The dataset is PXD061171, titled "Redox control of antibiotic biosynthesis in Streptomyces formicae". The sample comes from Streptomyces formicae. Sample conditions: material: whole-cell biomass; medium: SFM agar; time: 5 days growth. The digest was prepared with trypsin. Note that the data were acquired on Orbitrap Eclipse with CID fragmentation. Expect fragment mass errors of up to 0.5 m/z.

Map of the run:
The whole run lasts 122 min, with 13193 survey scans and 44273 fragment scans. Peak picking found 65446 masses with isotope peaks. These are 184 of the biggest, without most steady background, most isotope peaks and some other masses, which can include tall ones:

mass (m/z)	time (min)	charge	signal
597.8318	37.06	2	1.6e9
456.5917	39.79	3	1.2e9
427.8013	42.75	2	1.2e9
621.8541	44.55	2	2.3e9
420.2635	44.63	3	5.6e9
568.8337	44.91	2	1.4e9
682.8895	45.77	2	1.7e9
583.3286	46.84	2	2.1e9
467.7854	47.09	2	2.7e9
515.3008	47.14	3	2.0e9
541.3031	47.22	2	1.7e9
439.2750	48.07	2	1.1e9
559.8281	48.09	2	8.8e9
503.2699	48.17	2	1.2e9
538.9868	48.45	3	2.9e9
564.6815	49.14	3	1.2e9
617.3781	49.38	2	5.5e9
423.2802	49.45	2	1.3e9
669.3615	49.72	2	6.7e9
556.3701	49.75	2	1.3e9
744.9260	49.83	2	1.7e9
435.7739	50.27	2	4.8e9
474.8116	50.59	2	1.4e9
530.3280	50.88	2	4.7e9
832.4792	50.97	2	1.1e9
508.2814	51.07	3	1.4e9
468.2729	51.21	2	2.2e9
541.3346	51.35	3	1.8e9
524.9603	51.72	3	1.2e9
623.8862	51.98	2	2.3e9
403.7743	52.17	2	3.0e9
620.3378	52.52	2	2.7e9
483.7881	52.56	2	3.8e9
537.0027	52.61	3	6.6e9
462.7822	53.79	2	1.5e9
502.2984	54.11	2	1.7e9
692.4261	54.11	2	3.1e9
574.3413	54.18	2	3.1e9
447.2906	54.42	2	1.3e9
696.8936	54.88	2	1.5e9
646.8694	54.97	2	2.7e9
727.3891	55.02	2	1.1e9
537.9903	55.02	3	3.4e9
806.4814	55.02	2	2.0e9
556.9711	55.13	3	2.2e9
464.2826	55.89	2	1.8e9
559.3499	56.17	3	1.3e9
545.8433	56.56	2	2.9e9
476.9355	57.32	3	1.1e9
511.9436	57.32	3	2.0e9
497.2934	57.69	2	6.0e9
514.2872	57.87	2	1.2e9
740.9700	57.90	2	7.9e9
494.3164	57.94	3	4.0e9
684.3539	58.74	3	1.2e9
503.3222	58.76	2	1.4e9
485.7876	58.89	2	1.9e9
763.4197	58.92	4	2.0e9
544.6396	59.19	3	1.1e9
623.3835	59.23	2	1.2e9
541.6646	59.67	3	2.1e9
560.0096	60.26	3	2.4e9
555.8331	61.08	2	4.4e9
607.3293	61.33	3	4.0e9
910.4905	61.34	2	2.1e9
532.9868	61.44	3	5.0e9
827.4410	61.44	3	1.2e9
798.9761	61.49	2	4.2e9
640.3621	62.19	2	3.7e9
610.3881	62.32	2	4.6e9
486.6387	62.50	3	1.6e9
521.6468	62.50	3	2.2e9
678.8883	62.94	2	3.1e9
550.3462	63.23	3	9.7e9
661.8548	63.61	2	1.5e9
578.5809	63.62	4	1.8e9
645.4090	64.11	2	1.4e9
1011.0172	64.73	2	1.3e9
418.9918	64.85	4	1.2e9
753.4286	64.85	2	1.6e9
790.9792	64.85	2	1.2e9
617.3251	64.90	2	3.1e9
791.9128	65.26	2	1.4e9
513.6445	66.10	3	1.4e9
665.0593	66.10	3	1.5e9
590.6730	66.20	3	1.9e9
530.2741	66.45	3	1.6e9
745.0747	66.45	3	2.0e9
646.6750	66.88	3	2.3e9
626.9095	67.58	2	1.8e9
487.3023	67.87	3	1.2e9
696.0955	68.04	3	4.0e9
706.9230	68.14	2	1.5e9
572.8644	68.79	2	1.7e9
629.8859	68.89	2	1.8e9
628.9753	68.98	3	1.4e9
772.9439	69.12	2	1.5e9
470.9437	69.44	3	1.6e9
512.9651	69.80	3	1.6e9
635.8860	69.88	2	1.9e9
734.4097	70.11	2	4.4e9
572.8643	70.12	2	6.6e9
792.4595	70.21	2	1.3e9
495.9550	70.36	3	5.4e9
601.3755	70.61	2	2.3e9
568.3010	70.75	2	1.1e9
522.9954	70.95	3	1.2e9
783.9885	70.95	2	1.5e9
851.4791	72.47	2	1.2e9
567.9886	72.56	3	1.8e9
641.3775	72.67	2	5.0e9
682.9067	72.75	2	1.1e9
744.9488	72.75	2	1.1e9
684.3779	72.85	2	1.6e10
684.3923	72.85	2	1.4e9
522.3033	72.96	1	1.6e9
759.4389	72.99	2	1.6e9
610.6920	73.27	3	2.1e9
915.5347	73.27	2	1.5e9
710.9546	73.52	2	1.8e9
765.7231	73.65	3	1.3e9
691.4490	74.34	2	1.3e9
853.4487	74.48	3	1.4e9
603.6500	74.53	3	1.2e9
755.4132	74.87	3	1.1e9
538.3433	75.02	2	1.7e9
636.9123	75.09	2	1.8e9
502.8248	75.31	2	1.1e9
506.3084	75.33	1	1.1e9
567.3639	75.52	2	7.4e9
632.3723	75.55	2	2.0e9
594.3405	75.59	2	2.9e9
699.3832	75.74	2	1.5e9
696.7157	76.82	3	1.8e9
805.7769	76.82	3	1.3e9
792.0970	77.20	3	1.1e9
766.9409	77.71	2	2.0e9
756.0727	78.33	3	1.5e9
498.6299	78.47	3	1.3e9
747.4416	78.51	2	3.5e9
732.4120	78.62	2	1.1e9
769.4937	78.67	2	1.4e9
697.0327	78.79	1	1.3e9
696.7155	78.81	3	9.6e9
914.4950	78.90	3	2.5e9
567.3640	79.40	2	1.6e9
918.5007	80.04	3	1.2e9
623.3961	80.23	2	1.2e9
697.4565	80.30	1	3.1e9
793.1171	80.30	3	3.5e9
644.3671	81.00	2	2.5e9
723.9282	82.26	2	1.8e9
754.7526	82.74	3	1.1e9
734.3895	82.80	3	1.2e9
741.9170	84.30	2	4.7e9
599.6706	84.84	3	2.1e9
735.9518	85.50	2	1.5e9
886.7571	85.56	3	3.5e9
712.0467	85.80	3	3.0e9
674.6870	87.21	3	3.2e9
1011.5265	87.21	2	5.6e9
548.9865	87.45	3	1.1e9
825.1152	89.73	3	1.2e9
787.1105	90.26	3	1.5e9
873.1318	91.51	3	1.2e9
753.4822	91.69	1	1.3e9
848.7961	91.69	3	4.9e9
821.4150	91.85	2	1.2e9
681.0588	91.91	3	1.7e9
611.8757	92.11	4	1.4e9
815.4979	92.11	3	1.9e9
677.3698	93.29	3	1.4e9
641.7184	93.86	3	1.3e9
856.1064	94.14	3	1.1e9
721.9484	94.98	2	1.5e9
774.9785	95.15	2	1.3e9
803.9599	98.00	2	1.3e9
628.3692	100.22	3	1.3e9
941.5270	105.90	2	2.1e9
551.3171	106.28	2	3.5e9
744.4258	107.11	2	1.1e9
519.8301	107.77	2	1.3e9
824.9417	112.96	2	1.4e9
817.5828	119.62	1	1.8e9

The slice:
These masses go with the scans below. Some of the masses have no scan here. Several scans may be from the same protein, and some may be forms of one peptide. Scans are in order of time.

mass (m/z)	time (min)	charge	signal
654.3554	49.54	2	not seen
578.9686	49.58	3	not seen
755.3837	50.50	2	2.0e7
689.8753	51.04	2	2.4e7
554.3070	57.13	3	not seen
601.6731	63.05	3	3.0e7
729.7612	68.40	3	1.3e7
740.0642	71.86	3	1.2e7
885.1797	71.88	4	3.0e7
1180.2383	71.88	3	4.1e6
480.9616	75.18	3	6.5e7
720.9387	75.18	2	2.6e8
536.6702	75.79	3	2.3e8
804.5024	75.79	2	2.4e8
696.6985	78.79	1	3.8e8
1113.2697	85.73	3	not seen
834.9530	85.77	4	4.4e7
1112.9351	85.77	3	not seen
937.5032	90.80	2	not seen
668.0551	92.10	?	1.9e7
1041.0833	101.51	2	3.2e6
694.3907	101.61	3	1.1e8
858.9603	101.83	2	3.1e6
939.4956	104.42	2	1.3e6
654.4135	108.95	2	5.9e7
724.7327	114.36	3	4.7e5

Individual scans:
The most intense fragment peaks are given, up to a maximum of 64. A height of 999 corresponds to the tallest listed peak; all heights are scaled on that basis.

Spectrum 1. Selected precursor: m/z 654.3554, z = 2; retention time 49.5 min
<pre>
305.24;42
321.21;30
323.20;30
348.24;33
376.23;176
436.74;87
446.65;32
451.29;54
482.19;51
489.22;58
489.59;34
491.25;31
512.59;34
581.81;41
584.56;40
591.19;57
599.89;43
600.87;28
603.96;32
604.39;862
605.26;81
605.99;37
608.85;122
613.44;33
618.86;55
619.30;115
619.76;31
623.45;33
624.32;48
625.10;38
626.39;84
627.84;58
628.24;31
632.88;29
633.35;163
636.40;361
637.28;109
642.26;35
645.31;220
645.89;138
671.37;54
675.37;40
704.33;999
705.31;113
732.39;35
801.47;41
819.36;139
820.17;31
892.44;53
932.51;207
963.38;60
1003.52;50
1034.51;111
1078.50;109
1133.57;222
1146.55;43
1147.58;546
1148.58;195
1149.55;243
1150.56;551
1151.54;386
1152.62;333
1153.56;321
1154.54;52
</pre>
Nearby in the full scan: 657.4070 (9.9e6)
Annotated peaks: y7 (704.33) | b3 (604.39) | b9 (1133.57) | precursor-H2O²⁺ (645.31) | y9 (932.51) | b1 (376.23) | y6 (633.35) | y8 (819.36) | y7+i (705.31) | b8 (1034.51) | b3+i (605.26) | b7 (963.38) | b2 (489.22) | b6 (892.44) | b4 (675.37) | b5 (732.39) | a1 (348.24) | y8+i (820.17)
Possible peptides:
  [TMTpro]-AIDAGC[Carbamidomethyl]AAVR: 99%
Source protein: 4-hydroxy-3-methylbut-2-en-1-yl diphosphate synthase (flavodoxin) (ispG, A0A291QKR2)

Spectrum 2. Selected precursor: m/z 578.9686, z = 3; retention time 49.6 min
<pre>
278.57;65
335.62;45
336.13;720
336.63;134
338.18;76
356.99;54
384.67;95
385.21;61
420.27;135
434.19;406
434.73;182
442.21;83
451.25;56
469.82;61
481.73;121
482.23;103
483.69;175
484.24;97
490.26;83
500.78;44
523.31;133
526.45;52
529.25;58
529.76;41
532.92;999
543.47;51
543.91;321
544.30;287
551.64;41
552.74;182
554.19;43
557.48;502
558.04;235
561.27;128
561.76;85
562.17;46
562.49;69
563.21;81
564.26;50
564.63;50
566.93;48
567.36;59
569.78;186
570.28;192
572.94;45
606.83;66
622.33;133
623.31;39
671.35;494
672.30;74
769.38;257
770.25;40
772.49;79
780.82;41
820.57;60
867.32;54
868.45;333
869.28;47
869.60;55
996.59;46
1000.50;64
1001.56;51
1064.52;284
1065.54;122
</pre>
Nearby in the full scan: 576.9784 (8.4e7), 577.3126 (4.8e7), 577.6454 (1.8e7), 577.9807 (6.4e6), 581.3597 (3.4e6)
Annotated peaks: y9²⁺ (532.92) | b3²⁺ (336.13) | b7²⁺ (557.48) | b3 (671.35) | y7 (868.45) | y9 (1064.52) | y6 (769.38) | y7²⁺ or b5²⁺ (434.73) | b6²⁺ (483.69) | y5 (622.33) | y4 (523.31) | y9+i (1065.54) | b4²⁺ (384.67) | b1 (442.21) | y2 (338.18) | b3+i (672.30) | b8²⁺ (606.83) | y7+i (869.28) | b11²⁺ (780.82) | y6+i (770.25) | y5+i (623.31)
Possible peptides:
  [TMTpro]-HNDPVVM[Oxidation]VNAYR: 99%
Source protein: 4-hydroxy-3-methylbut-2-en-1-yl diphosphate synthase (flavodoxin) (ispG, A0A291QKR2)

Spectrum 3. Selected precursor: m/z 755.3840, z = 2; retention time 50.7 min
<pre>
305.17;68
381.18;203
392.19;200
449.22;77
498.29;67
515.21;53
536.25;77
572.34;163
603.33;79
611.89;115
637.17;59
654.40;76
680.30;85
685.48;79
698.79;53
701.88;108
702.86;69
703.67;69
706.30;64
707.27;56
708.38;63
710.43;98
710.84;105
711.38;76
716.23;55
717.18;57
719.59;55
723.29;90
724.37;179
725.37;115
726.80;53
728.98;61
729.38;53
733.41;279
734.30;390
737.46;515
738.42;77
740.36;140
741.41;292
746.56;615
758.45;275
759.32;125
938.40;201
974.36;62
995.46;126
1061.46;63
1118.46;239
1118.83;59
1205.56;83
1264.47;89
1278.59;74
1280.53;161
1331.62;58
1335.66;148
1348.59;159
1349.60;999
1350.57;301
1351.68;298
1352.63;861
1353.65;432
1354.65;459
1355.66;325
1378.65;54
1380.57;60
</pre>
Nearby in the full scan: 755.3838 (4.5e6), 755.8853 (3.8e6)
Annotated peaks: precursor-H2O²⁺ (746.56) | b5-H2O (734.30) | y7-NH3 (741.41) | y7 (758.45) | y11 (1118.46) | b6 (938.40) | b1 (392.19) | a5 (724.37) | y6 (572.34) | b11 (1335.66) | y7-H2O (740.36) | b7 (995.46) | y7+i (759.32) | b10 (1264.47) | b3 (536.25) | b2 (449.22) | y5-NH3 (498.29) | y10 (1061.46) | y9 (974.36) | y5 (515.21)
Possible peptides:
  [TMTpro]-SGSTDWGPTAAR: 99%
Source protein: ATPase involved in DNA repair (KY5_1296, A0A291Q4B5)

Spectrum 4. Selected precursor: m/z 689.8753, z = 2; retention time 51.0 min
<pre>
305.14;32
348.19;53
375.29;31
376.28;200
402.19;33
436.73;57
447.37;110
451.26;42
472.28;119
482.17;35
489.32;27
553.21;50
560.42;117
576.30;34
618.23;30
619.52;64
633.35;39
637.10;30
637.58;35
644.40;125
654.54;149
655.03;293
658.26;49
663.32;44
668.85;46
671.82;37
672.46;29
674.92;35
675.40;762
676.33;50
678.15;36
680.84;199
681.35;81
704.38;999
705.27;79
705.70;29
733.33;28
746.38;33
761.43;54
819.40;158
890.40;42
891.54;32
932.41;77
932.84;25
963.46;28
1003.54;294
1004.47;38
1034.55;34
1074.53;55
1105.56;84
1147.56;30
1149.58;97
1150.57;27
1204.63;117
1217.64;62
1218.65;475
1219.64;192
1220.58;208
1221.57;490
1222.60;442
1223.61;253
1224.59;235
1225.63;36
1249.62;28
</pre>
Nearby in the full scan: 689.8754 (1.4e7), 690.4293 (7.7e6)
Relative to scan 1, this peptide measures about 71.04 Da heavier. Recurring here: scan 1's b1, y6, y7, y8 and y9. Shifted by that mass: that scan's b2 to 560.42 (b3 here), b3 to 675.40 (b4 here), b4 to 746.38 (b5 here), b6 to 963.46 (b7 here), b7 to 1034.55 (b8 here).
Annotated peaks: y7 (704.38) | b4 (675.40) | y10 (1003.54) | b1 (376.28) | precursor-H2O²⁺ (680.84) | y8 (819.40) | b3 (560.42) | b10 (1204.63) | b2 (447.37) | b9 (1105.56) | y7+i (705.27) | y9 (932.41) | a1 (348.19) | b4+i (676.33) | y6 (633.35) | y10+i (1004.47) | b8 (1034.55) | y5 (576.30) | b5 (746.38) | b7 (963.46)
Possible peptides:
  [TMTpro]-AAIDAGC[Carbamidomethyl]AAVR: 99%
Source protein: 4-hydroxy-3-methylbut-2-en-1-yl diphosphate synthase (flavodoxin) (ispG, A0A291QKR2)

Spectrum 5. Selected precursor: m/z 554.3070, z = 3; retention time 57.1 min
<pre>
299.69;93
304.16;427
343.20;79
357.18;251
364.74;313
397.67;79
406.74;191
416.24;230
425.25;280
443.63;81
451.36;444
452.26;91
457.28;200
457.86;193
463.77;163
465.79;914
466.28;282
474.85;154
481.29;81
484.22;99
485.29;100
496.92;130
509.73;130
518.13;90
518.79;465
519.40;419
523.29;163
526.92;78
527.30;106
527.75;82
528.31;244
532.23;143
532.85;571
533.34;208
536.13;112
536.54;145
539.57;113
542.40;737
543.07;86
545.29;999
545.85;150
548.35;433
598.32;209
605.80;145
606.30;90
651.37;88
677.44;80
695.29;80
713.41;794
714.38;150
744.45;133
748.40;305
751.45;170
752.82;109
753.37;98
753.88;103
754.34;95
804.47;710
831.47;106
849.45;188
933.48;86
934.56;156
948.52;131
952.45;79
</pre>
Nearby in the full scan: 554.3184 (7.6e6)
Annotated peaks: b7-H2O²⁺ (465.79) | y3 (713.41) | y1 (451.36) | precursor-H2O³⁺ (548.35) | b5 (748.40) | b6²⁺ (425.25) | y3²⁺ (357.18) | y2 (598.32) | y5²⁺ (457.28) | y4²⁺ (406.74) | b6 (849.45) | b7²⁺ (474.85) | y3+i (714.38) | b9²⁺ (605.80) | y7²⁺ (536.54) | b8²⁺ (532.23) | b7 (948.52) | b6-H2O (831.47) | y2²⁺ (299.69) | y1+i (452.26) | y3-H2O (695.29) | b4 (677.44) | y4-H2O²⁺ (397.67)
Possible peptides:
  [TMTpro]-GDLSATVDM[Oxidation]K[TMTpro]: 99%
Source protein: Ig-like domain repeat protein (KY5_3740, A0A291QB17)

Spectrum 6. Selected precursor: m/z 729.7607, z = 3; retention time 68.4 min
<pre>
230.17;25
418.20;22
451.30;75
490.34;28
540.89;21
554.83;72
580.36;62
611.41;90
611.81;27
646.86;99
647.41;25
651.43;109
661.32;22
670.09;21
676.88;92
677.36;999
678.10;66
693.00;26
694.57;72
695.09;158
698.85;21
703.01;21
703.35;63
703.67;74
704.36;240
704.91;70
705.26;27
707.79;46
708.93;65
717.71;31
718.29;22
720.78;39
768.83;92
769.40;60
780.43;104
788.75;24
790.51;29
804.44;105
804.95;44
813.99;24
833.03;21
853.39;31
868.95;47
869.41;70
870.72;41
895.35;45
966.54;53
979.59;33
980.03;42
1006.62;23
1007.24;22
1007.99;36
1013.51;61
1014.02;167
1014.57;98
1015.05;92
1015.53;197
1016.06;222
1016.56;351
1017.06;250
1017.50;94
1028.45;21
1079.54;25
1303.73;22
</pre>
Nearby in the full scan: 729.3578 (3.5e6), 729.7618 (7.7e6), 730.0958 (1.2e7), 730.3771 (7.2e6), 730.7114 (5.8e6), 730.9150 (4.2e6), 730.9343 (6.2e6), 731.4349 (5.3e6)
Annotated peaks: b7²⁺ (704.36) | y3 (651.43) | b9²⁺ (804.44) | y4 (780.43) | b6²⁺ (646.86) | b8²⁺ (768.83) | b5²⁺ (611.41) | y1 (451.30) | y2 (580.36) | y6 (966.54) | b10²⁺ (868.95) | y5 (895.35) | b3 (979.59) | b3²⁺ (490.34) | y7 (1079.54) | b1 (418.20)
Possible peptides:
  [TMTpro]-LK[TMTpro]EELADEAEK[TMTpro]: 99%
Source protein: ATPase involved in DNA repair (KY5_1296, A0A291Q4B5)

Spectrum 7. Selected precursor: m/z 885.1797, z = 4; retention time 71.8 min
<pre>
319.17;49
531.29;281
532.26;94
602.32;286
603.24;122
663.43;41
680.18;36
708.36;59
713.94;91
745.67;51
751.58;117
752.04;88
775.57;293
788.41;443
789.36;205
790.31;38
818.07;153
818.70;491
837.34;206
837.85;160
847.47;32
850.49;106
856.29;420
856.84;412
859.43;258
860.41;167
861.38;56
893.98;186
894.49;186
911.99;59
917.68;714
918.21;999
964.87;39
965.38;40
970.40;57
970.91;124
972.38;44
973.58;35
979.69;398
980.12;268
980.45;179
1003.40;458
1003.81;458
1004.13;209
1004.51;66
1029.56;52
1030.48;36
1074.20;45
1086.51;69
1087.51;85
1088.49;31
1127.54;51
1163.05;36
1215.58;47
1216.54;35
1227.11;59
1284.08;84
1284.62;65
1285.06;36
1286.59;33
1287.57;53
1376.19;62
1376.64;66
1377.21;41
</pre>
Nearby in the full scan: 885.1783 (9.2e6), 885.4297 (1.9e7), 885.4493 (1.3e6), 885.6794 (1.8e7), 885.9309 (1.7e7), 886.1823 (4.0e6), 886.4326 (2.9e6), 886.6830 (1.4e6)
Annotated peaks: b24³⁺ (917.68) | b26³⁺ (1003.40) | y7 (788.41) | b22³⁺ (856.29) | b25³⁺ (979.69) | y6 (602.32) | y5 (531.29) | y8 (859.43) | y17²⁺ or b21³⁺ (837.34) | y7+i (789.36) | b23³⁺ (893.98) | y8+i (860.41) | b11²⁺ (818.07) | y6+i (603.24) | y5+i (532.26) | b17³⁺ (713.94) | b22²⁺ (1284.08) | y11 (1086.51) | y10 (1029.56) | y3 (319.17) | y12 (1215.58) | y9 (972.38) | y10+i (1030.48) | y12+i (1216.54) | y13 (1286.59)
Possible peptides:
  [TMTpro]-VREYEFPNTGHSSGGDTLAEGGLAWAPDGSR: 99%
Source protein: Ig-like domain repeat protein (KY5_3740, A0A291QB17)

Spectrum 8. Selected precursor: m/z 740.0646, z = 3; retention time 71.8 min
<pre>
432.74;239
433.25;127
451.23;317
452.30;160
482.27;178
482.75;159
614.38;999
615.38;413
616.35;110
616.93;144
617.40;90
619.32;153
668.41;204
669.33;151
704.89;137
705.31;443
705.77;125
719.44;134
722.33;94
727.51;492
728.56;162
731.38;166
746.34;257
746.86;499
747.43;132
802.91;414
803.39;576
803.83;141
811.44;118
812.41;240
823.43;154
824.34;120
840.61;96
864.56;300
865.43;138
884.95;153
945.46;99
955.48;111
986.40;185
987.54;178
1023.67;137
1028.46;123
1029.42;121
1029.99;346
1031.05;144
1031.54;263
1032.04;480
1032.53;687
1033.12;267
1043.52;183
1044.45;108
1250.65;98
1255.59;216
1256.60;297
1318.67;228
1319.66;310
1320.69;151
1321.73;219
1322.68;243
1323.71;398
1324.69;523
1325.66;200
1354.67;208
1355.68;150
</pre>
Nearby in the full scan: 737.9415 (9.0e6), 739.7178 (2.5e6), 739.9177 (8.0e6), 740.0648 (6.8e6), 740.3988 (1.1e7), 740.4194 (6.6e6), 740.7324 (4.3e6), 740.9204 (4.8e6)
Annotated peaks: y2 (614.38) | b12²⁺ (803.39) | b11²⁺ (746.86) | y3 (727.51) | y2+i (615.38) | y1 (451.23) | y4 (864.56) | y4²⁺ (432.74) | b9 (1255.59) | b10 (1354.67) | b6 (986.40) | b7 (1043.52) | y5²⁺ (482.27) | y3+i (728.56) | b5 (823.43) | b4-H2O or b9-H2O²⁺ (619.32) | b10+i (1355.68) | y8²⁺ (616.93) | y4+i (865.43) | b7+i (1044.45)
Possible peptides:
  [TMTpro]-GTSSWYGPDVHIYK[TMTpro]: 99%
Source protein: Ig-like domain repeat protein (KY5_3740, A0A291QB17)

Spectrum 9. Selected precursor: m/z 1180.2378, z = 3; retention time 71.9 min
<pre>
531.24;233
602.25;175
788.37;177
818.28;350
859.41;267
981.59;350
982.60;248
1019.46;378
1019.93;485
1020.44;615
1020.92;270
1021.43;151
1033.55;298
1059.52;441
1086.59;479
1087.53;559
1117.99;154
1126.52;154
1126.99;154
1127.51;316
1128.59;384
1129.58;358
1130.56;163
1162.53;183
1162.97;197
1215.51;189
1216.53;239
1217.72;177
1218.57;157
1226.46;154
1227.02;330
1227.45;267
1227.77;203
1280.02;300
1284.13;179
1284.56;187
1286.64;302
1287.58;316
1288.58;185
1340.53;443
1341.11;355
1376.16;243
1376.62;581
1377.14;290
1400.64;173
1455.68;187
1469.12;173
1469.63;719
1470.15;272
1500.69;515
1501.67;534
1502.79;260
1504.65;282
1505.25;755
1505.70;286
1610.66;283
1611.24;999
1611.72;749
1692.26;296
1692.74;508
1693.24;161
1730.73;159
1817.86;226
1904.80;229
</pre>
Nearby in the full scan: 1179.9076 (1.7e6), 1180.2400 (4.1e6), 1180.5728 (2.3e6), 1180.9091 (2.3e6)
Compared with scan 7, this peptide measures about 1.00 Da heavier. Shared peaks include scan 7's b22²⁺, y5, y6, y7, y8, y11, y12 and y13.
Annotated peaks: b28²⁺ (1611.24) | b25²⁺ (1469.63) | b16²⁺ (1020.44) | b24²⁺ (1376.62) | y15+i (1501.67) | y15 (1500.69) | y11 (1086.59) | b23²⁺ (1340.53) | b6 (1128.59) | b11²⁺ or b20³⁺ (818.28) | b5 (981.59) | b20²⁺ (1227.02) | b18²⁺ (1127.51) | y13 (1286.64) | y26²⁺ (1280.02) | b26²⁺ (1504.65) | y8 (859.41) | b5+i (982.60) | y5 (531.24) | b19²⁺ (1162.97) | y12 (1215.51) | b22²⁺ (1284.56) | y7 (788.37) | y6 (602.25) | b18-H2O²⁺ (1117.99)
Possible peptides:
  [TMTpro]-VREYEFPN[Deamidated]TGHSSGGDTLAEGGLAWAPDGSR: 65%
  [TMTpro]-VREYEFPNTGHSSGGDTLAEGGLAWAPDGSR selected as M+1: 25%
The extra dalton could be deamidation or an isotope peak.
Source protein: Ig-like domain repeat protein (KY5_3740, A0A291QB17)

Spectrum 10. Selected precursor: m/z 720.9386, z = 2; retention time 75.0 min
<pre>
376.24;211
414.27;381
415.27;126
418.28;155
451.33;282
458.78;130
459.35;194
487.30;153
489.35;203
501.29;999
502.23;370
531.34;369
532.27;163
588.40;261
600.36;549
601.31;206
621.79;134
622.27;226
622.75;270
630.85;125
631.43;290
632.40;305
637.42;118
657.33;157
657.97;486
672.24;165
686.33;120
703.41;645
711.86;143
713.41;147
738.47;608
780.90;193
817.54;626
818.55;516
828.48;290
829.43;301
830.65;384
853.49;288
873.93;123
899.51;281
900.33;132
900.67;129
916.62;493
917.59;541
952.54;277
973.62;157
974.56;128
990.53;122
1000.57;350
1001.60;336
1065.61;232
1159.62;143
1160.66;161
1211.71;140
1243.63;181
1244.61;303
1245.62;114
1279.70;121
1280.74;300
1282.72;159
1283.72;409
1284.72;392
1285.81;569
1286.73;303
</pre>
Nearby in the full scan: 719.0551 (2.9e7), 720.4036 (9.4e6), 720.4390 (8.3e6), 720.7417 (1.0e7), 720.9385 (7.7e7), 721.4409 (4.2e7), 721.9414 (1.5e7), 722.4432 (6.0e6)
Annotated peaks: b4 (703.41) | y3 (738.47) | y4 (853.49) | y1 (451.33) | y5 (952.54) | b3 (588.40) | y6 (1065.61) | b1 (376.24) | b2 (489.35) | precursor-H2O²⁺ (711.86) | b6 (990.53) | y2 (637.42)
Possible peptides:
  [TMTpro]-ALVDTWK[TMTpro]: 90%
Source protein: ATPase involved in DNA repair (KY5_1296, A0A291Q4B5)

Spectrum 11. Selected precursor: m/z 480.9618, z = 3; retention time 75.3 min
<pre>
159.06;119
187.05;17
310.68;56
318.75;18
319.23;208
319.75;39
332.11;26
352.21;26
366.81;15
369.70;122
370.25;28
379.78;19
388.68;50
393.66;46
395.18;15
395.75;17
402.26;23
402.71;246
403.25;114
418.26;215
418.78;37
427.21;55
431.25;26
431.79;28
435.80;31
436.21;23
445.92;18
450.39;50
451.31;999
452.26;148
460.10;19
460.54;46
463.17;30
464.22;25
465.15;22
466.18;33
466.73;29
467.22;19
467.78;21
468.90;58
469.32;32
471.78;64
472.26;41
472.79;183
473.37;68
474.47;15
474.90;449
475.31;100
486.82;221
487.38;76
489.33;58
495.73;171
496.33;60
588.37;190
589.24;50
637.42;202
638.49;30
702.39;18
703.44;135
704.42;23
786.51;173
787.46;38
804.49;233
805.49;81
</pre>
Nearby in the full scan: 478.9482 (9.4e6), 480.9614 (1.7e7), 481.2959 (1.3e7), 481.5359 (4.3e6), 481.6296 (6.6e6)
The same neutral mass as scan 10, at another charge and at about the same time. Shared peaks include that scan's b2, b3, b4, y1 and y2.
Annotated peaks: y1 (451.31) | precursor-H2O³⁺ (474.90) | b5²⁺ (402.71) | b5 (804.49) | b6-H2O²⁺ (486.82) | y4-H2O²⁺ (418.26) | y2²⁺ (319.23) | y2 (637.42) | b3 (588.37) | b5-H2O (786.51) | b6²⁺ (495.73) | y1+i (452.26) | b4 (703.44) | y3²⁺ (369.70) | imm W (159.06) | b5+i (805.49) | b2 (489.33) | y4²⁺ (427.21) | b3+i (589.24) | b5-H2O+i (787.46) | y2+i (638.49) | b4²⁺ (352.21) | b4+i (704.42)
Possible peptides:
  [TMTpro]-ALVDTWK[TMTpro]: 99%
Source protein: ATPase involved in DNA repair (KY5_1296, A0A291Q4B5)

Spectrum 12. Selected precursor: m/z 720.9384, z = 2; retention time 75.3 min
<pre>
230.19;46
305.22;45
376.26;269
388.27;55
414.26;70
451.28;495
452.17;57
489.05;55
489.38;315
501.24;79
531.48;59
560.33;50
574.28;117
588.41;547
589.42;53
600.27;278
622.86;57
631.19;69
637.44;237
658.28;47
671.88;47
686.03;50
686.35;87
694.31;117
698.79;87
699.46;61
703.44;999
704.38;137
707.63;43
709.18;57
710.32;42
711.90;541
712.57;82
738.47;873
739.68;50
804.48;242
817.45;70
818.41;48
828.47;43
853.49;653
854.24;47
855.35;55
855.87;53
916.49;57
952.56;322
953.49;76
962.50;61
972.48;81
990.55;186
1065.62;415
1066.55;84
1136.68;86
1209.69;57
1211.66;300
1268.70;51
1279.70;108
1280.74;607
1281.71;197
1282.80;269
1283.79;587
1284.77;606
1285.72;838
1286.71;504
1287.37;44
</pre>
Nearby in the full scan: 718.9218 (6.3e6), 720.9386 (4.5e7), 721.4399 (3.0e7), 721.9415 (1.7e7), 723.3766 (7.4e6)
The same precursor as scan 10 and at about the same time. The peaks in common include that scan's b4, b6, y1, y2, y3, y4, y5 and y6.
Annotated peaks: b4 (703.44) | y3 (738.47) | y4 (853.49) | b3 (588.41) | precursor-H2O²⁺ (711.90) | y1 (451.28) | y6 (1065.62) | y5 (952.56) | b2 (489.38) | b1 (376.26) | b5 (804.48) | y2 (637.44) | b6 (990.55) | b4+i (704.38) | y6+i (1066.55) | b6-H2O (972.48) | y5+i (953.49) | a6 (962.50) | y1+i (452.17) | b3+i (589.42) | a3 (560.33)
Possible peptides:
  [TMTpro]-ALVDTWK[TMTpro]: 99%
Source protein: ATPase involved in DNA repair (KY5_1296, A0A291Q4B5)

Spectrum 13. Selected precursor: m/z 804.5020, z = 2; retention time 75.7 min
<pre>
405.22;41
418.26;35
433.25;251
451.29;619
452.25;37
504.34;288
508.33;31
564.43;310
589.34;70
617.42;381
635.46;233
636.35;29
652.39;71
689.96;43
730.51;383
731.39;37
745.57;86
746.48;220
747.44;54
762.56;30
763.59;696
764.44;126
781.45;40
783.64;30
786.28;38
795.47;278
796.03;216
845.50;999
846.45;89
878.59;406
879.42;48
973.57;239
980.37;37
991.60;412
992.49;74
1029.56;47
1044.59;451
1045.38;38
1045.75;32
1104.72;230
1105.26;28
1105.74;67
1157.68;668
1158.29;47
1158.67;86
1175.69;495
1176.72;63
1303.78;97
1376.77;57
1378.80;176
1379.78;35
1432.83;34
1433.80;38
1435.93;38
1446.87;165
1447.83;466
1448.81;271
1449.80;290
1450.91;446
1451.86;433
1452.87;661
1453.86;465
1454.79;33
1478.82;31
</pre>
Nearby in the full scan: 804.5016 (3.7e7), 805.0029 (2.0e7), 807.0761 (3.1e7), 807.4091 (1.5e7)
Annotated peaks: b5 (845.50) | y4 (763.59) | b8 (1157.68) | y1 (451.29) | y8 (1175.69) | b7 (1044.59) | y6 (991.60) | y5 (878.59) | b4 (730.51) | b3 (617.42) | y2 (564.43) | b2 (504.34) | precursor-H2O²⁺ (795.47) | b1 (433.25) | b6 (973.57) | y3 (635.46) | y7 (1104.72) | y4-NH3 (746.48) | y4+i (764.44) | b5+i (846.45) | y6+i (992.49) | a3 (589.34) | y8+i (1176.72) | y4-NH3+i (747.44) | y5+i (879.42) | a1 (405.22) | y1+i (452.25) | b4+i (731.39) | y3+i (636.35)
Possible peptides:
  [TMTpro]-QALLDQALK[TMTpro]: 99%
Source protein: ATPase involved in DNA repair (KY5_1296, A0A291Q4B5)

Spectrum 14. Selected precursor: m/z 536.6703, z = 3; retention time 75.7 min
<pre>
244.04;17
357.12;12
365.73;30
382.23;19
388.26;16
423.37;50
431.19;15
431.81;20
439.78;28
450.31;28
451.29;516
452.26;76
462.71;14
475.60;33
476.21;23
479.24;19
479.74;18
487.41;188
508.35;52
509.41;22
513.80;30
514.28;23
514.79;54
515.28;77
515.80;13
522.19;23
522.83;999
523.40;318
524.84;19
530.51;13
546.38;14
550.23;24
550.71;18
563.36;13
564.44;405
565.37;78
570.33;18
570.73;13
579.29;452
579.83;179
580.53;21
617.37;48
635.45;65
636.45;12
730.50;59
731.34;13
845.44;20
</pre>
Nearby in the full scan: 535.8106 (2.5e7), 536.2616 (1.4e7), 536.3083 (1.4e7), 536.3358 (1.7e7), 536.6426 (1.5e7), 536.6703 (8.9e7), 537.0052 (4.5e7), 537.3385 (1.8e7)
Same neutral mass as scan 13, at another charge and at about the same time. Shared peaks include scan 13's b3, b4, b5, y1, y2 and y3.
Annotated peaks: b7²⁺ (522.83) | y1 (451.29) | b8²⁺ (579.29) | y2 (564.44) | b6²⁺ or y6-H2O²⁺ (487.41) | y2+i (565.37) | y1+i (452.26) | y3 (635.45) | b4 (730.50) | b5²⁺ (423.37) | b3 (617.37) | b7-H2O²⁺ (513.80) | b4²⁺ (365.73) | y5²⁺ (439.78) | b5 (845.44) | b4+i (731.34) | y3+i (636.45)
Possible peptides:
  [TMTpro]-QALLDQALK[TMTpro]: 99%
Source protein: ATPase involved in DNA repair (KY5_1296, A0A291Q4B5)

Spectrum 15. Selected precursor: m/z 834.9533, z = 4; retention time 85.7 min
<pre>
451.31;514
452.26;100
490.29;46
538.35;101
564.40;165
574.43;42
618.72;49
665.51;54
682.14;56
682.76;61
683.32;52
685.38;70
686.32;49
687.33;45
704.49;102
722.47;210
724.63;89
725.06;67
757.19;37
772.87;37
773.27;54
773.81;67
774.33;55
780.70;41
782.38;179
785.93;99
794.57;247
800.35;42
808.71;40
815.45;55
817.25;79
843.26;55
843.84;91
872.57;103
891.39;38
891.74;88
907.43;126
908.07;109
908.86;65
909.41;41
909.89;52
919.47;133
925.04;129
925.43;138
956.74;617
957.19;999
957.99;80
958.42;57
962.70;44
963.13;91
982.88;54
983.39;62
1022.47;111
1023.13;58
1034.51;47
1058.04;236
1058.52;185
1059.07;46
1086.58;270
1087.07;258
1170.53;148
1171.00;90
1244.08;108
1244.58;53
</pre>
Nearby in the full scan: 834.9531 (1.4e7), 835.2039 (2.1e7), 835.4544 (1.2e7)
Annotated peaks: y16-H2O²⁺ (956.74) | y1 (451.31) | b18²⁺ (1086.58) | b17²⁺ (1058.04) | y4 (722.47) | y2 (564.40) | b20²⁺ (1170.53) | b6 (919.47) | b14²⁺ (907.43) | b16²⁺ or y17²⁺ (1022.47) | b21²⁺ (1244.08) | y4-H2O or b10²⁺ (704.49) | y1+i (452.26) | y3 (665.51) | b7 (1034.51)
Possible peptides:
  [TMTpro]-QLAAAC[Carbamidomethyl]DYPLHLGVTEAGPAFQGTIK[TMTpro]: 99%
Source protein: 4-hydroxy-3-methylbut-2-en-1-yl diphosphate synthase (flavodoxin) (ispG, A0A291QKR2)

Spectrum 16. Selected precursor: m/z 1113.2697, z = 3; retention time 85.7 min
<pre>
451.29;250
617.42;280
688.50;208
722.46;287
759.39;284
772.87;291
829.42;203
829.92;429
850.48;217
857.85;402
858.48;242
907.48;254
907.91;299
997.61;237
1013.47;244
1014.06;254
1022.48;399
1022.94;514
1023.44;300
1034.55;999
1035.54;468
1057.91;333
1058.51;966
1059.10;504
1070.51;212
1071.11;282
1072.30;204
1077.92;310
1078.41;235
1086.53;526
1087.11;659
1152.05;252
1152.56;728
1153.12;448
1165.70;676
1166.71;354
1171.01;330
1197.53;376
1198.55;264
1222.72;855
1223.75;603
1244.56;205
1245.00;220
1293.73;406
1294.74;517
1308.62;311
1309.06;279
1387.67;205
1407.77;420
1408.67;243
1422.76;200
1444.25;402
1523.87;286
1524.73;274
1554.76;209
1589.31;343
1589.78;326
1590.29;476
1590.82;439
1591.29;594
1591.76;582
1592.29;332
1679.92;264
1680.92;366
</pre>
Annotated peaks: b7 (1034.55) | b17²⁺ (1058.51) | y9 (1222.72) | y19²⁺ (1152.56) | y8 (1165.70) | y9+i (1223.75) | b18²⁺ (1086.53) | b9 (1294.74) | b16²⁺ (1022.94) | b7+i (1035.54) | b10 (1407.77) | y10 (1293.73) | b13²⁺ (857.85) | b8 (1197.53) | y8+i (1166.71) | b20²⁺ (1171.01) | b22²⁺ (1308.62) | b11²⁺ (772.87) | y4 (722.46) | y12 (1523.87) | b5 (759.39) | b3 (617.42) | y12+i (1524.73) | b8+i (1198.55) | y14 (1679.92) | b14²⁺ or y23³⁺ (907.48) | y1 (451.29) | b10+i (1408.67) | y6 (997.61) | y5 (850.48) | y18²⁺ (1070.51) | b4 (688.50) | b21²⁺ (1244.56) | b12²⁺ (829.42) | y11 (1422.76)
Possible peptides:
  [TMTpro]-QLAAAC[Carbamidomethyl]DYPLHLGVTEAGPAFQGTIK[TMTpro] selected as M+1: 98%
Source protein: 4-hydroxy-3-methylbut-2-en-1-yl diphosphate synthase (flavodoxin) (ispG, A0A291QKR2)

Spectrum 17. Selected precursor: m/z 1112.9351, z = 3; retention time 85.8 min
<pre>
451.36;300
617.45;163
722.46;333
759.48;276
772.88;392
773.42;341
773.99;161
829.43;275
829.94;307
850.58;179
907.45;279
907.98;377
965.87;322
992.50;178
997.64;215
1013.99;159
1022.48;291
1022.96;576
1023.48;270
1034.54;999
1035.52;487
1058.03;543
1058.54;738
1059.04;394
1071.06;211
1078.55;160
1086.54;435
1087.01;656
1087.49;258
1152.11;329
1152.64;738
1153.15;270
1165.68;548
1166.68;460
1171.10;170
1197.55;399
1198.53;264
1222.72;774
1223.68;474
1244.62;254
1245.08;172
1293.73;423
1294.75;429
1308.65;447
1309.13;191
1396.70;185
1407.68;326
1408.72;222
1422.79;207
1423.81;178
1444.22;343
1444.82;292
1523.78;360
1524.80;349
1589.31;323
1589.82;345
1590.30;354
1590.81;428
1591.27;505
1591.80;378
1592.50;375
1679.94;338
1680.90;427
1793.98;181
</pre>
Same neutral mass as scan 15, in a different charge state and at about the same time. Shared peaks include scan 15's b7, b18²⁺, y1 and y4.
Annotated peaks: b7 (1034.54) | y9 (1222.72) | b17²⁺ (1058.54) | b18²⁺ (1087.01) | b16²⁺ (1022.96) | y8 (1165.68) | b7+i (1035.52) | y9+i (1223.68) | y8+i (1166.68) | b22²⁺ (1308.65) | b9 (1294.75) | y14+i (1680.90) | y10 (1293.73) | b8 (1197.55) | b11²⁺ (772.88) | b14²⁺ (907.98) | y12 (1523.78) | y12+i (1524.80) | b25²⁺ (1444.22) | y14 (1679.94) | y4 (722.46) | y19²⁺ (1152.11) | b10 (1407.68) | y16²⁺ (965.87) | y1 (451.36) | b5 (759.48) | b12²⁺ (829.43) | b8+i (1198.53) | b21²⁺ (1244.62) | b10+i (1408.72) | y6 (997.64) | y18²⁺ (1071.06) | y11 (1422.79) | y24²⁺ (1396.70) | y5 (850.58) | y11+i (1423.81) | b20²⁺ (1171.10) | b3 (617.45)
Possible peptides:
  [TMTpro]-QLAAAC[Carbamidomethyl]DYPLHLGVTEAGPAFQGTIK[TMTpro]: 98%
Source protein: 4-hydroxy-3-methylbut-2-en-1-yl diphosphate synthase (flavodoxin) (ispG, A0A291QKR2)

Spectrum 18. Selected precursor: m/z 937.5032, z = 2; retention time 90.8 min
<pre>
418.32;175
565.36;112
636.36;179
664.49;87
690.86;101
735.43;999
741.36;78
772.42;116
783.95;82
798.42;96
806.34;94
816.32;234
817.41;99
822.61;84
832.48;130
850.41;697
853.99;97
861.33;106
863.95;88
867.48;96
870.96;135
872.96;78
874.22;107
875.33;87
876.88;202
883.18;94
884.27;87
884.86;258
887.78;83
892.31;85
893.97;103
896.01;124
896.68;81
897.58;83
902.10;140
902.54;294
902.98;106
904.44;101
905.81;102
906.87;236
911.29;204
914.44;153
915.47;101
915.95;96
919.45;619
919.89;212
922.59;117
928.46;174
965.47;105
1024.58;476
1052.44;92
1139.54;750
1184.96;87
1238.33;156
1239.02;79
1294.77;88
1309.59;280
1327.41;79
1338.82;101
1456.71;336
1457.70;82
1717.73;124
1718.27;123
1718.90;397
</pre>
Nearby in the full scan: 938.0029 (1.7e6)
Annotated peaks: y7 or b4 (735.43) | y11 (1139.54) | y8 (850.41) | b7 (1024.58) | y14 (1456.71) | y13 (1309.59) | b3 (636.36) | b1 (418.32) | precursor-H2O²⁺ (928.46) | b2 (565.36) | y9 (965.47) | y10 (1052.44) | y6 (664.49) | b5 (822.61) | y14+i (1457.70)
Possible peptides:
  [TMTpro]-LFAVSSN[Deamidated]DAGAFTLR: 99%
Source protein: Ig-like domain repeat protein (KY5_3740, A0A291QB17)

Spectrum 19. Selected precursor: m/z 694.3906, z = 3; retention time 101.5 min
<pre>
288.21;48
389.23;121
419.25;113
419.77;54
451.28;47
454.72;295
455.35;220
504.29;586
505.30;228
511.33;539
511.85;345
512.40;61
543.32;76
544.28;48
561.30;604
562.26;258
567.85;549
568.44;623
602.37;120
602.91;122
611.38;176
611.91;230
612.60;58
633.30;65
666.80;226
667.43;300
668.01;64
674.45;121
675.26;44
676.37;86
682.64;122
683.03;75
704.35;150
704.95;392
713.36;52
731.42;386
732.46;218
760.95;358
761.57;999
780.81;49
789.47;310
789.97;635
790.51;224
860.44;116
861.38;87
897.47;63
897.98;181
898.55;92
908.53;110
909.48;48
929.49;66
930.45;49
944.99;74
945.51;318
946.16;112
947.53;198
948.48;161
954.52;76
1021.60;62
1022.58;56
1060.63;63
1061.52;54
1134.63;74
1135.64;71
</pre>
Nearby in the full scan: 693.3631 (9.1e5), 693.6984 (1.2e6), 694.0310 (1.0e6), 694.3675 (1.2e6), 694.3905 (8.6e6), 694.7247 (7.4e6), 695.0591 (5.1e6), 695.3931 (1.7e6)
Annotated peaks: y5 (561.30) | y4 (504.29) | b9²⁺ (567.85) | b8²⁺ (511.33) | y7 (731.42) | b14²⁺ (789.47) | y5+i (562.26) | y4+i (505.30) | b11-H2O²⁺ (666.80) | y7+i (732.46) | y9 (947.53) | b16²⁺ (897.98) | b10²⁺ (611.38) | b12²⁺ (704.35) | y3 (389.23) | y6 (674.45) | b10-H2O²⁺ (602.37) | y8 (860.44) | b6²⁺ (419.25) | b7 (908.53) | b11²⁺ (676.37) | y5-H2O (543.32) | b9 (1134.63) | b17-H2O²⁺ (944.99) | y9-H2O (929.49) | b4 (633.30) | y10 (1060.63) | b8 (1021.60) | y7-H2O (713.36) | y2 (288.21) | b7+i (909.48) | y6+i (675.26)
Possible peptides:
  [TMTpro]-SAVAFGALLSEGIGDTIR: 99%
Source protein: 4-hydroxy-3-methylbut-2-en-1-yl diphosphate synthase (flavodoxin) (ispG, A0A291QKR2)

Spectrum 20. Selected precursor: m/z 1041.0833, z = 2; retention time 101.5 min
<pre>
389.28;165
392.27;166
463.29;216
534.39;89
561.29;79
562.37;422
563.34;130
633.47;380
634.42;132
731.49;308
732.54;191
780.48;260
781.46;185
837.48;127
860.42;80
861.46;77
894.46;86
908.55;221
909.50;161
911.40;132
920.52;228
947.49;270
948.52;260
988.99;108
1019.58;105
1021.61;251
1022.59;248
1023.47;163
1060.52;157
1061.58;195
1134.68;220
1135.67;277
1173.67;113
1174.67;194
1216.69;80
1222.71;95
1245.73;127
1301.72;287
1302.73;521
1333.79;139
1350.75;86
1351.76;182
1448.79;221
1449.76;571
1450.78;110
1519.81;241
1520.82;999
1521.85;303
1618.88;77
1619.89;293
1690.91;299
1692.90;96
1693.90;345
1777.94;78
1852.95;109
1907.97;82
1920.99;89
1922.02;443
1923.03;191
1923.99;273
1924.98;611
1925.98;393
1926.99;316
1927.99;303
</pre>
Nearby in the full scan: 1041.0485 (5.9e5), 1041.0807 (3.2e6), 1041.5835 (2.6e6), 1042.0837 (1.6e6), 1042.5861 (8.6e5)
Same neutral mass as scan 19, in a different charge state and at about the same time. Shared peaks include scan 19's b8, b9, y3, y5, y7, y8, y9 and y10.
Annotated peaks: b13 (1520.82) | b3 (562.37) | b4 (633.47) | y7 (731.49) | b13+i (1521.85) | y13 (1301.72) | y9 (947.49) | b5 (780.48) | b8 (1021.61) | y15 (1519.81) | b7 (908.55) | y14 (1448.79) | b9 (1134.68) | b2 (463.29) | y7+i (732.54) | b1 (392.27) | y3 (389.28) | b7+i (909.50) | y10 (1060.52) | b4+i (634.42) | b3+i (563.34) | b6 (837.48) | y11 (1173.67) | b15 (1692.90) | a3 (534.39) | b11 (1350.75) | y8 (860.42) | y5 (561.29) | y16 (1618.88)
Possible peptides:
  [TMTpro]-SAVAFGALLSEGIGDTIR: 99%
Source protein: 4-hydroxy-3-methylbut-2-en-1-yl diphosphate synthase (flavodoxin) (ispG, A0A291QKR2)

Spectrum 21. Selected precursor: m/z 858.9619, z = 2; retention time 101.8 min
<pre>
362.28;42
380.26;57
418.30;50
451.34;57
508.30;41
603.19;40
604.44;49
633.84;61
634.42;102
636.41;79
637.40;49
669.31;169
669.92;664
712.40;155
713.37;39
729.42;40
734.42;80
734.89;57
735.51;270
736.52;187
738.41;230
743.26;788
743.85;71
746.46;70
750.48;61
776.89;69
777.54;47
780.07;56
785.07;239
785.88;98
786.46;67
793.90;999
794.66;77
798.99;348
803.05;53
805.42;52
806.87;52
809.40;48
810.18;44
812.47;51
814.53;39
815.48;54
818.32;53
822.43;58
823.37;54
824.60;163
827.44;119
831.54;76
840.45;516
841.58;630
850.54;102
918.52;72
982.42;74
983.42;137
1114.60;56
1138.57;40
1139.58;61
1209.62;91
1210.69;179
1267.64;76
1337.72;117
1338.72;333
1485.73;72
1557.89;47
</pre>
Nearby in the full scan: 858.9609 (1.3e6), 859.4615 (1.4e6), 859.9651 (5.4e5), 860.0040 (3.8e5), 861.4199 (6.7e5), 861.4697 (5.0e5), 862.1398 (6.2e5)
Compared with scan 18, this peptide measures about 157.08 Da lighter. Shared peaks include scan 18's b1, b3 and b5. Moved by the same mass: scan 18's y11 to 982.42 (y10 here).
Annotated peaks: b4 (735.51) | b11 (1337.72) | b9 (1209.62) | b3 (636.41) | y10 (982.42) | b5 (822.43) | y4 (451.34) | y3 (380.26) | b1 (418.30) | a13 (1557.89) | y3-H2O (362.28) | y5 (508.30) | b8 (1138.57)
Possible peptides:
  [TMTpro]-LFAVSSNDAGAFTL: 90%
Source protein: Ig-like domain repeat protein (KY5_3740, A0A291QB17)

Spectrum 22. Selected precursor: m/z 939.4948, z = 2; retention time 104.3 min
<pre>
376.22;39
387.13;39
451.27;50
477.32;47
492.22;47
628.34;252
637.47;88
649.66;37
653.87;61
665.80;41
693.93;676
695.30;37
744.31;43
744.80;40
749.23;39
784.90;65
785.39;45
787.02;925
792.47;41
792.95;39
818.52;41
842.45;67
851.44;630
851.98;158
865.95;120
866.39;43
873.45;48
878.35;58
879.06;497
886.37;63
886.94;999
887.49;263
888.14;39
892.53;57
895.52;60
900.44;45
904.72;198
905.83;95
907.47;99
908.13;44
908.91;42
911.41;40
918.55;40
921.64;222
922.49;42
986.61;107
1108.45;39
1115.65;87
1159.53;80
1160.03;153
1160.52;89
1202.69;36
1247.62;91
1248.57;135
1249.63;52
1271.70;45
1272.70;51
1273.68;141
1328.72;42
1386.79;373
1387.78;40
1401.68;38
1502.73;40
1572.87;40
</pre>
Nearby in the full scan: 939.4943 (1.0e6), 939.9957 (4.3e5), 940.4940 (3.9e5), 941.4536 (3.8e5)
Annotated peaks: b11 (1386.79) | b6 (887.49) | b10 (1273.68) | b7 (986.61) | b8 (1115.65) | y8 (892.53) | y4 (492.22) | b2 (477.32) | b12 (1572.87) | b11+i (1387.78) | y14 (1502.73) | b1 (376.22) | y13 (1401.68) | b9 (1202.69)
Possible peptides:
  [TMTpro]-ATPEALVESALWEAS: 90%
Source protein: 4-hydroxy-3-methylbut-2-en-1-yl diphosphate synthase (flavodoxin) (ispG, A0A291QKR2)

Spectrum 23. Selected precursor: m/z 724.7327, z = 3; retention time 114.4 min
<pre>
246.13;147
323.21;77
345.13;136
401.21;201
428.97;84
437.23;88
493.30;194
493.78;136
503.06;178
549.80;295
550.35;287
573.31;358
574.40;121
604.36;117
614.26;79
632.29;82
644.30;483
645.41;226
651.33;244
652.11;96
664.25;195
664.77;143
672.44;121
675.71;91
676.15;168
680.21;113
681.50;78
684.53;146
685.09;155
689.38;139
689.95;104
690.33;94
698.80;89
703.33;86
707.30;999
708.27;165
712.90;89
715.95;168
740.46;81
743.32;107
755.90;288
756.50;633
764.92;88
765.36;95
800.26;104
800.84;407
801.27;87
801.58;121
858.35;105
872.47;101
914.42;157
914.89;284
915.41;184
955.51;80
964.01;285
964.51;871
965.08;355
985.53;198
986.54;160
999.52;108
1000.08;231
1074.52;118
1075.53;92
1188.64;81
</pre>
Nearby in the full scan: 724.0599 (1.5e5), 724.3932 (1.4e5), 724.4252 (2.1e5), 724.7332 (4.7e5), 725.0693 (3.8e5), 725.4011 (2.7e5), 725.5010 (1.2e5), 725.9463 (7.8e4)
Annotated peaks: b15²⁺ (964.51) | y6 (644.30) | b12²⁺ (800.84) | y5 (573.31) | y12²⁺ (651.33) | y6+i (645.41) | b6 (985.53) | b14²⁺ (914.42) | y2 (246.13) | y3 (345.13) | y5+i (574.40) | b4 (801.58) | y10 (1074.52) | b16²⁺ (999.52) | y7 (743.32) | b5 (872.47) | y10+i (1075.53) | b11²⁺ (764.92) | b8²⁺ (614.26)
Possible peptides:
  [TMTpro]-GYYLAIIEDSVADLVAR: 90%
Source protein: Transcriptional regulator, TetR family (KY5_1173c, A0A291Q383)

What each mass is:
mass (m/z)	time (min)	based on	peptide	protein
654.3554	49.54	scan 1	[TMTpro]-AIDAGC[Carbamidomethyl]AAVR	ispG
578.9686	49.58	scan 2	[TMTpro]-HNDPVVM[Oxidation]VNAYR	ispG
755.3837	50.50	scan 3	[TMTpro]-SGSTDWGPTAAR	ATPase involved in DNA repair (A0A291Q4B5)
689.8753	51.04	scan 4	[TMTpro]-AAIDAGC[Carbamidomethyl]AAVR	ispG
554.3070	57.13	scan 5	[TMTpro]-GDLSATVDM[Oxidation]K[TMTpro]	Ig-like domain repeat protein (A0A291QB17)
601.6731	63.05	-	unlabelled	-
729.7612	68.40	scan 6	[TMTpro]-LK[TMTpro]EELADEAEK[TMTpro]	ATPase involved in DNA repair (A0A291Q4B5)
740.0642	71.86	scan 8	[TMTpro]-GTSSWYGPDVHIYK[TMTpro]	Ig-like domain repeat protein (A0A291QB17)
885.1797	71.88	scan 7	[TMTpro]-VREYEFPNTGHSSGGDTLAEGGLAWAPDGSR	Ig-like domain repeat protein (A0A291QB17)
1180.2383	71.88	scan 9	[TMTpro]-VREYEFPN[Deamidated]TGHSSGGDTLAEGGLAWAPDGSR (uncertain)	Ig-like domain repeat protein (A0A291QB17)
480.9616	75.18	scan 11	[TMTpro]-ALVDTWK[TMTpro]	ATPase involved in DNA repair (A0A291Q4B5)
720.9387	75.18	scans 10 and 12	[TMTpro]-ALVDTWK[TMTpro]	ATPase involved in DNA repair (A0A291Q4B5)
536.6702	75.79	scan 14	[TMTpro]-QALLDQALK[TMTpro]	ATPase involved in DNA repair (A0A291Q4B5)
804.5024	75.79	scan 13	[TMTpro]-QALLDQALK[TMTpro]	ATPase involved in DNA repair (A0A291Q4B5)
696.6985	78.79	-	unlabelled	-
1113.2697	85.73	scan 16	[TMTpro]-QLAAAC[Carbamidomethyl]DYPLHLGVTEAGPAFQGTIK[TMTpro] selected as M+1	ispG
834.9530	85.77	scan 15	[TMTpro]-QLAAAC[Carbamidomethyl]DYPLHLGVTEAGPAFQGTIK[TMTpro]	ispG
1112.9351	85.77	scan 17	[TMTpro]-QLAAAC[Carbamidomethyl]DYPLHLGVTEAGPAFQGTIK[TMTpro]	ispG
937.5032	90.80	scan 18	[TMTpro]-LFAVSSN[Deamidated]DAGAFTLR	Ig-like domain repeat protein (A0A291QB17)
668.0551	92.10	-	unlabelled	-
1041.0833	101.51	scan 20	[TMTpro]-SAVAFGALLSEGIGDTIR	ispG
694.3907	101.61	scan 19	[TMTpro]-SAVAFGALLSEGIGDTIR	ispG
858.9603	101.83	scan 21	[TMTpro]-LFAVSSNDAGAFTL	Ig-like domain repeat protein (A0A291QB17)
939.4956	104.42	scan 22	[TMTpro]-ATPEALVESALWEAS	ispG
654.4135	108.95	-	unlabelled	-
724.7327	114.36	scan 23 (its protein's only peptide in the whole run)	[TMTpro]-GYYLAIIEDSVADLVAR	Transcriptional regulator, TetR family (A0A291Q383) (rests on one peptide)

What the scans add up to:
- Scans 1, 2, 4, 15, 16, 17, 19, 20 and 22: 6 peptides of 4-hydroxy-3-methylbut-2-en-1-yl diphosphate synthase (flavodoxin) (ispG, A0A291QKR2). These scans cover residues 109-119, 166-180 and 196-251 of its 388 residues.
- Scans 3, 6, 10, 11, 12, 13 and 14: 4 peptides of ATPase involved in DNA repair (KY5_1296, A0A291Q4B5). These scans cover residues 151-157, 214-225, 279-289 and 395-403 of its 410 residues.
- Scans 5, 7, 8, 9, 18 and 21: 5 peptides of Ig-like domain repeat protein (KY5_3740, A0A291QB17). These scans cover residues 277-290, 297-342 and 509-518 of its 662 residues.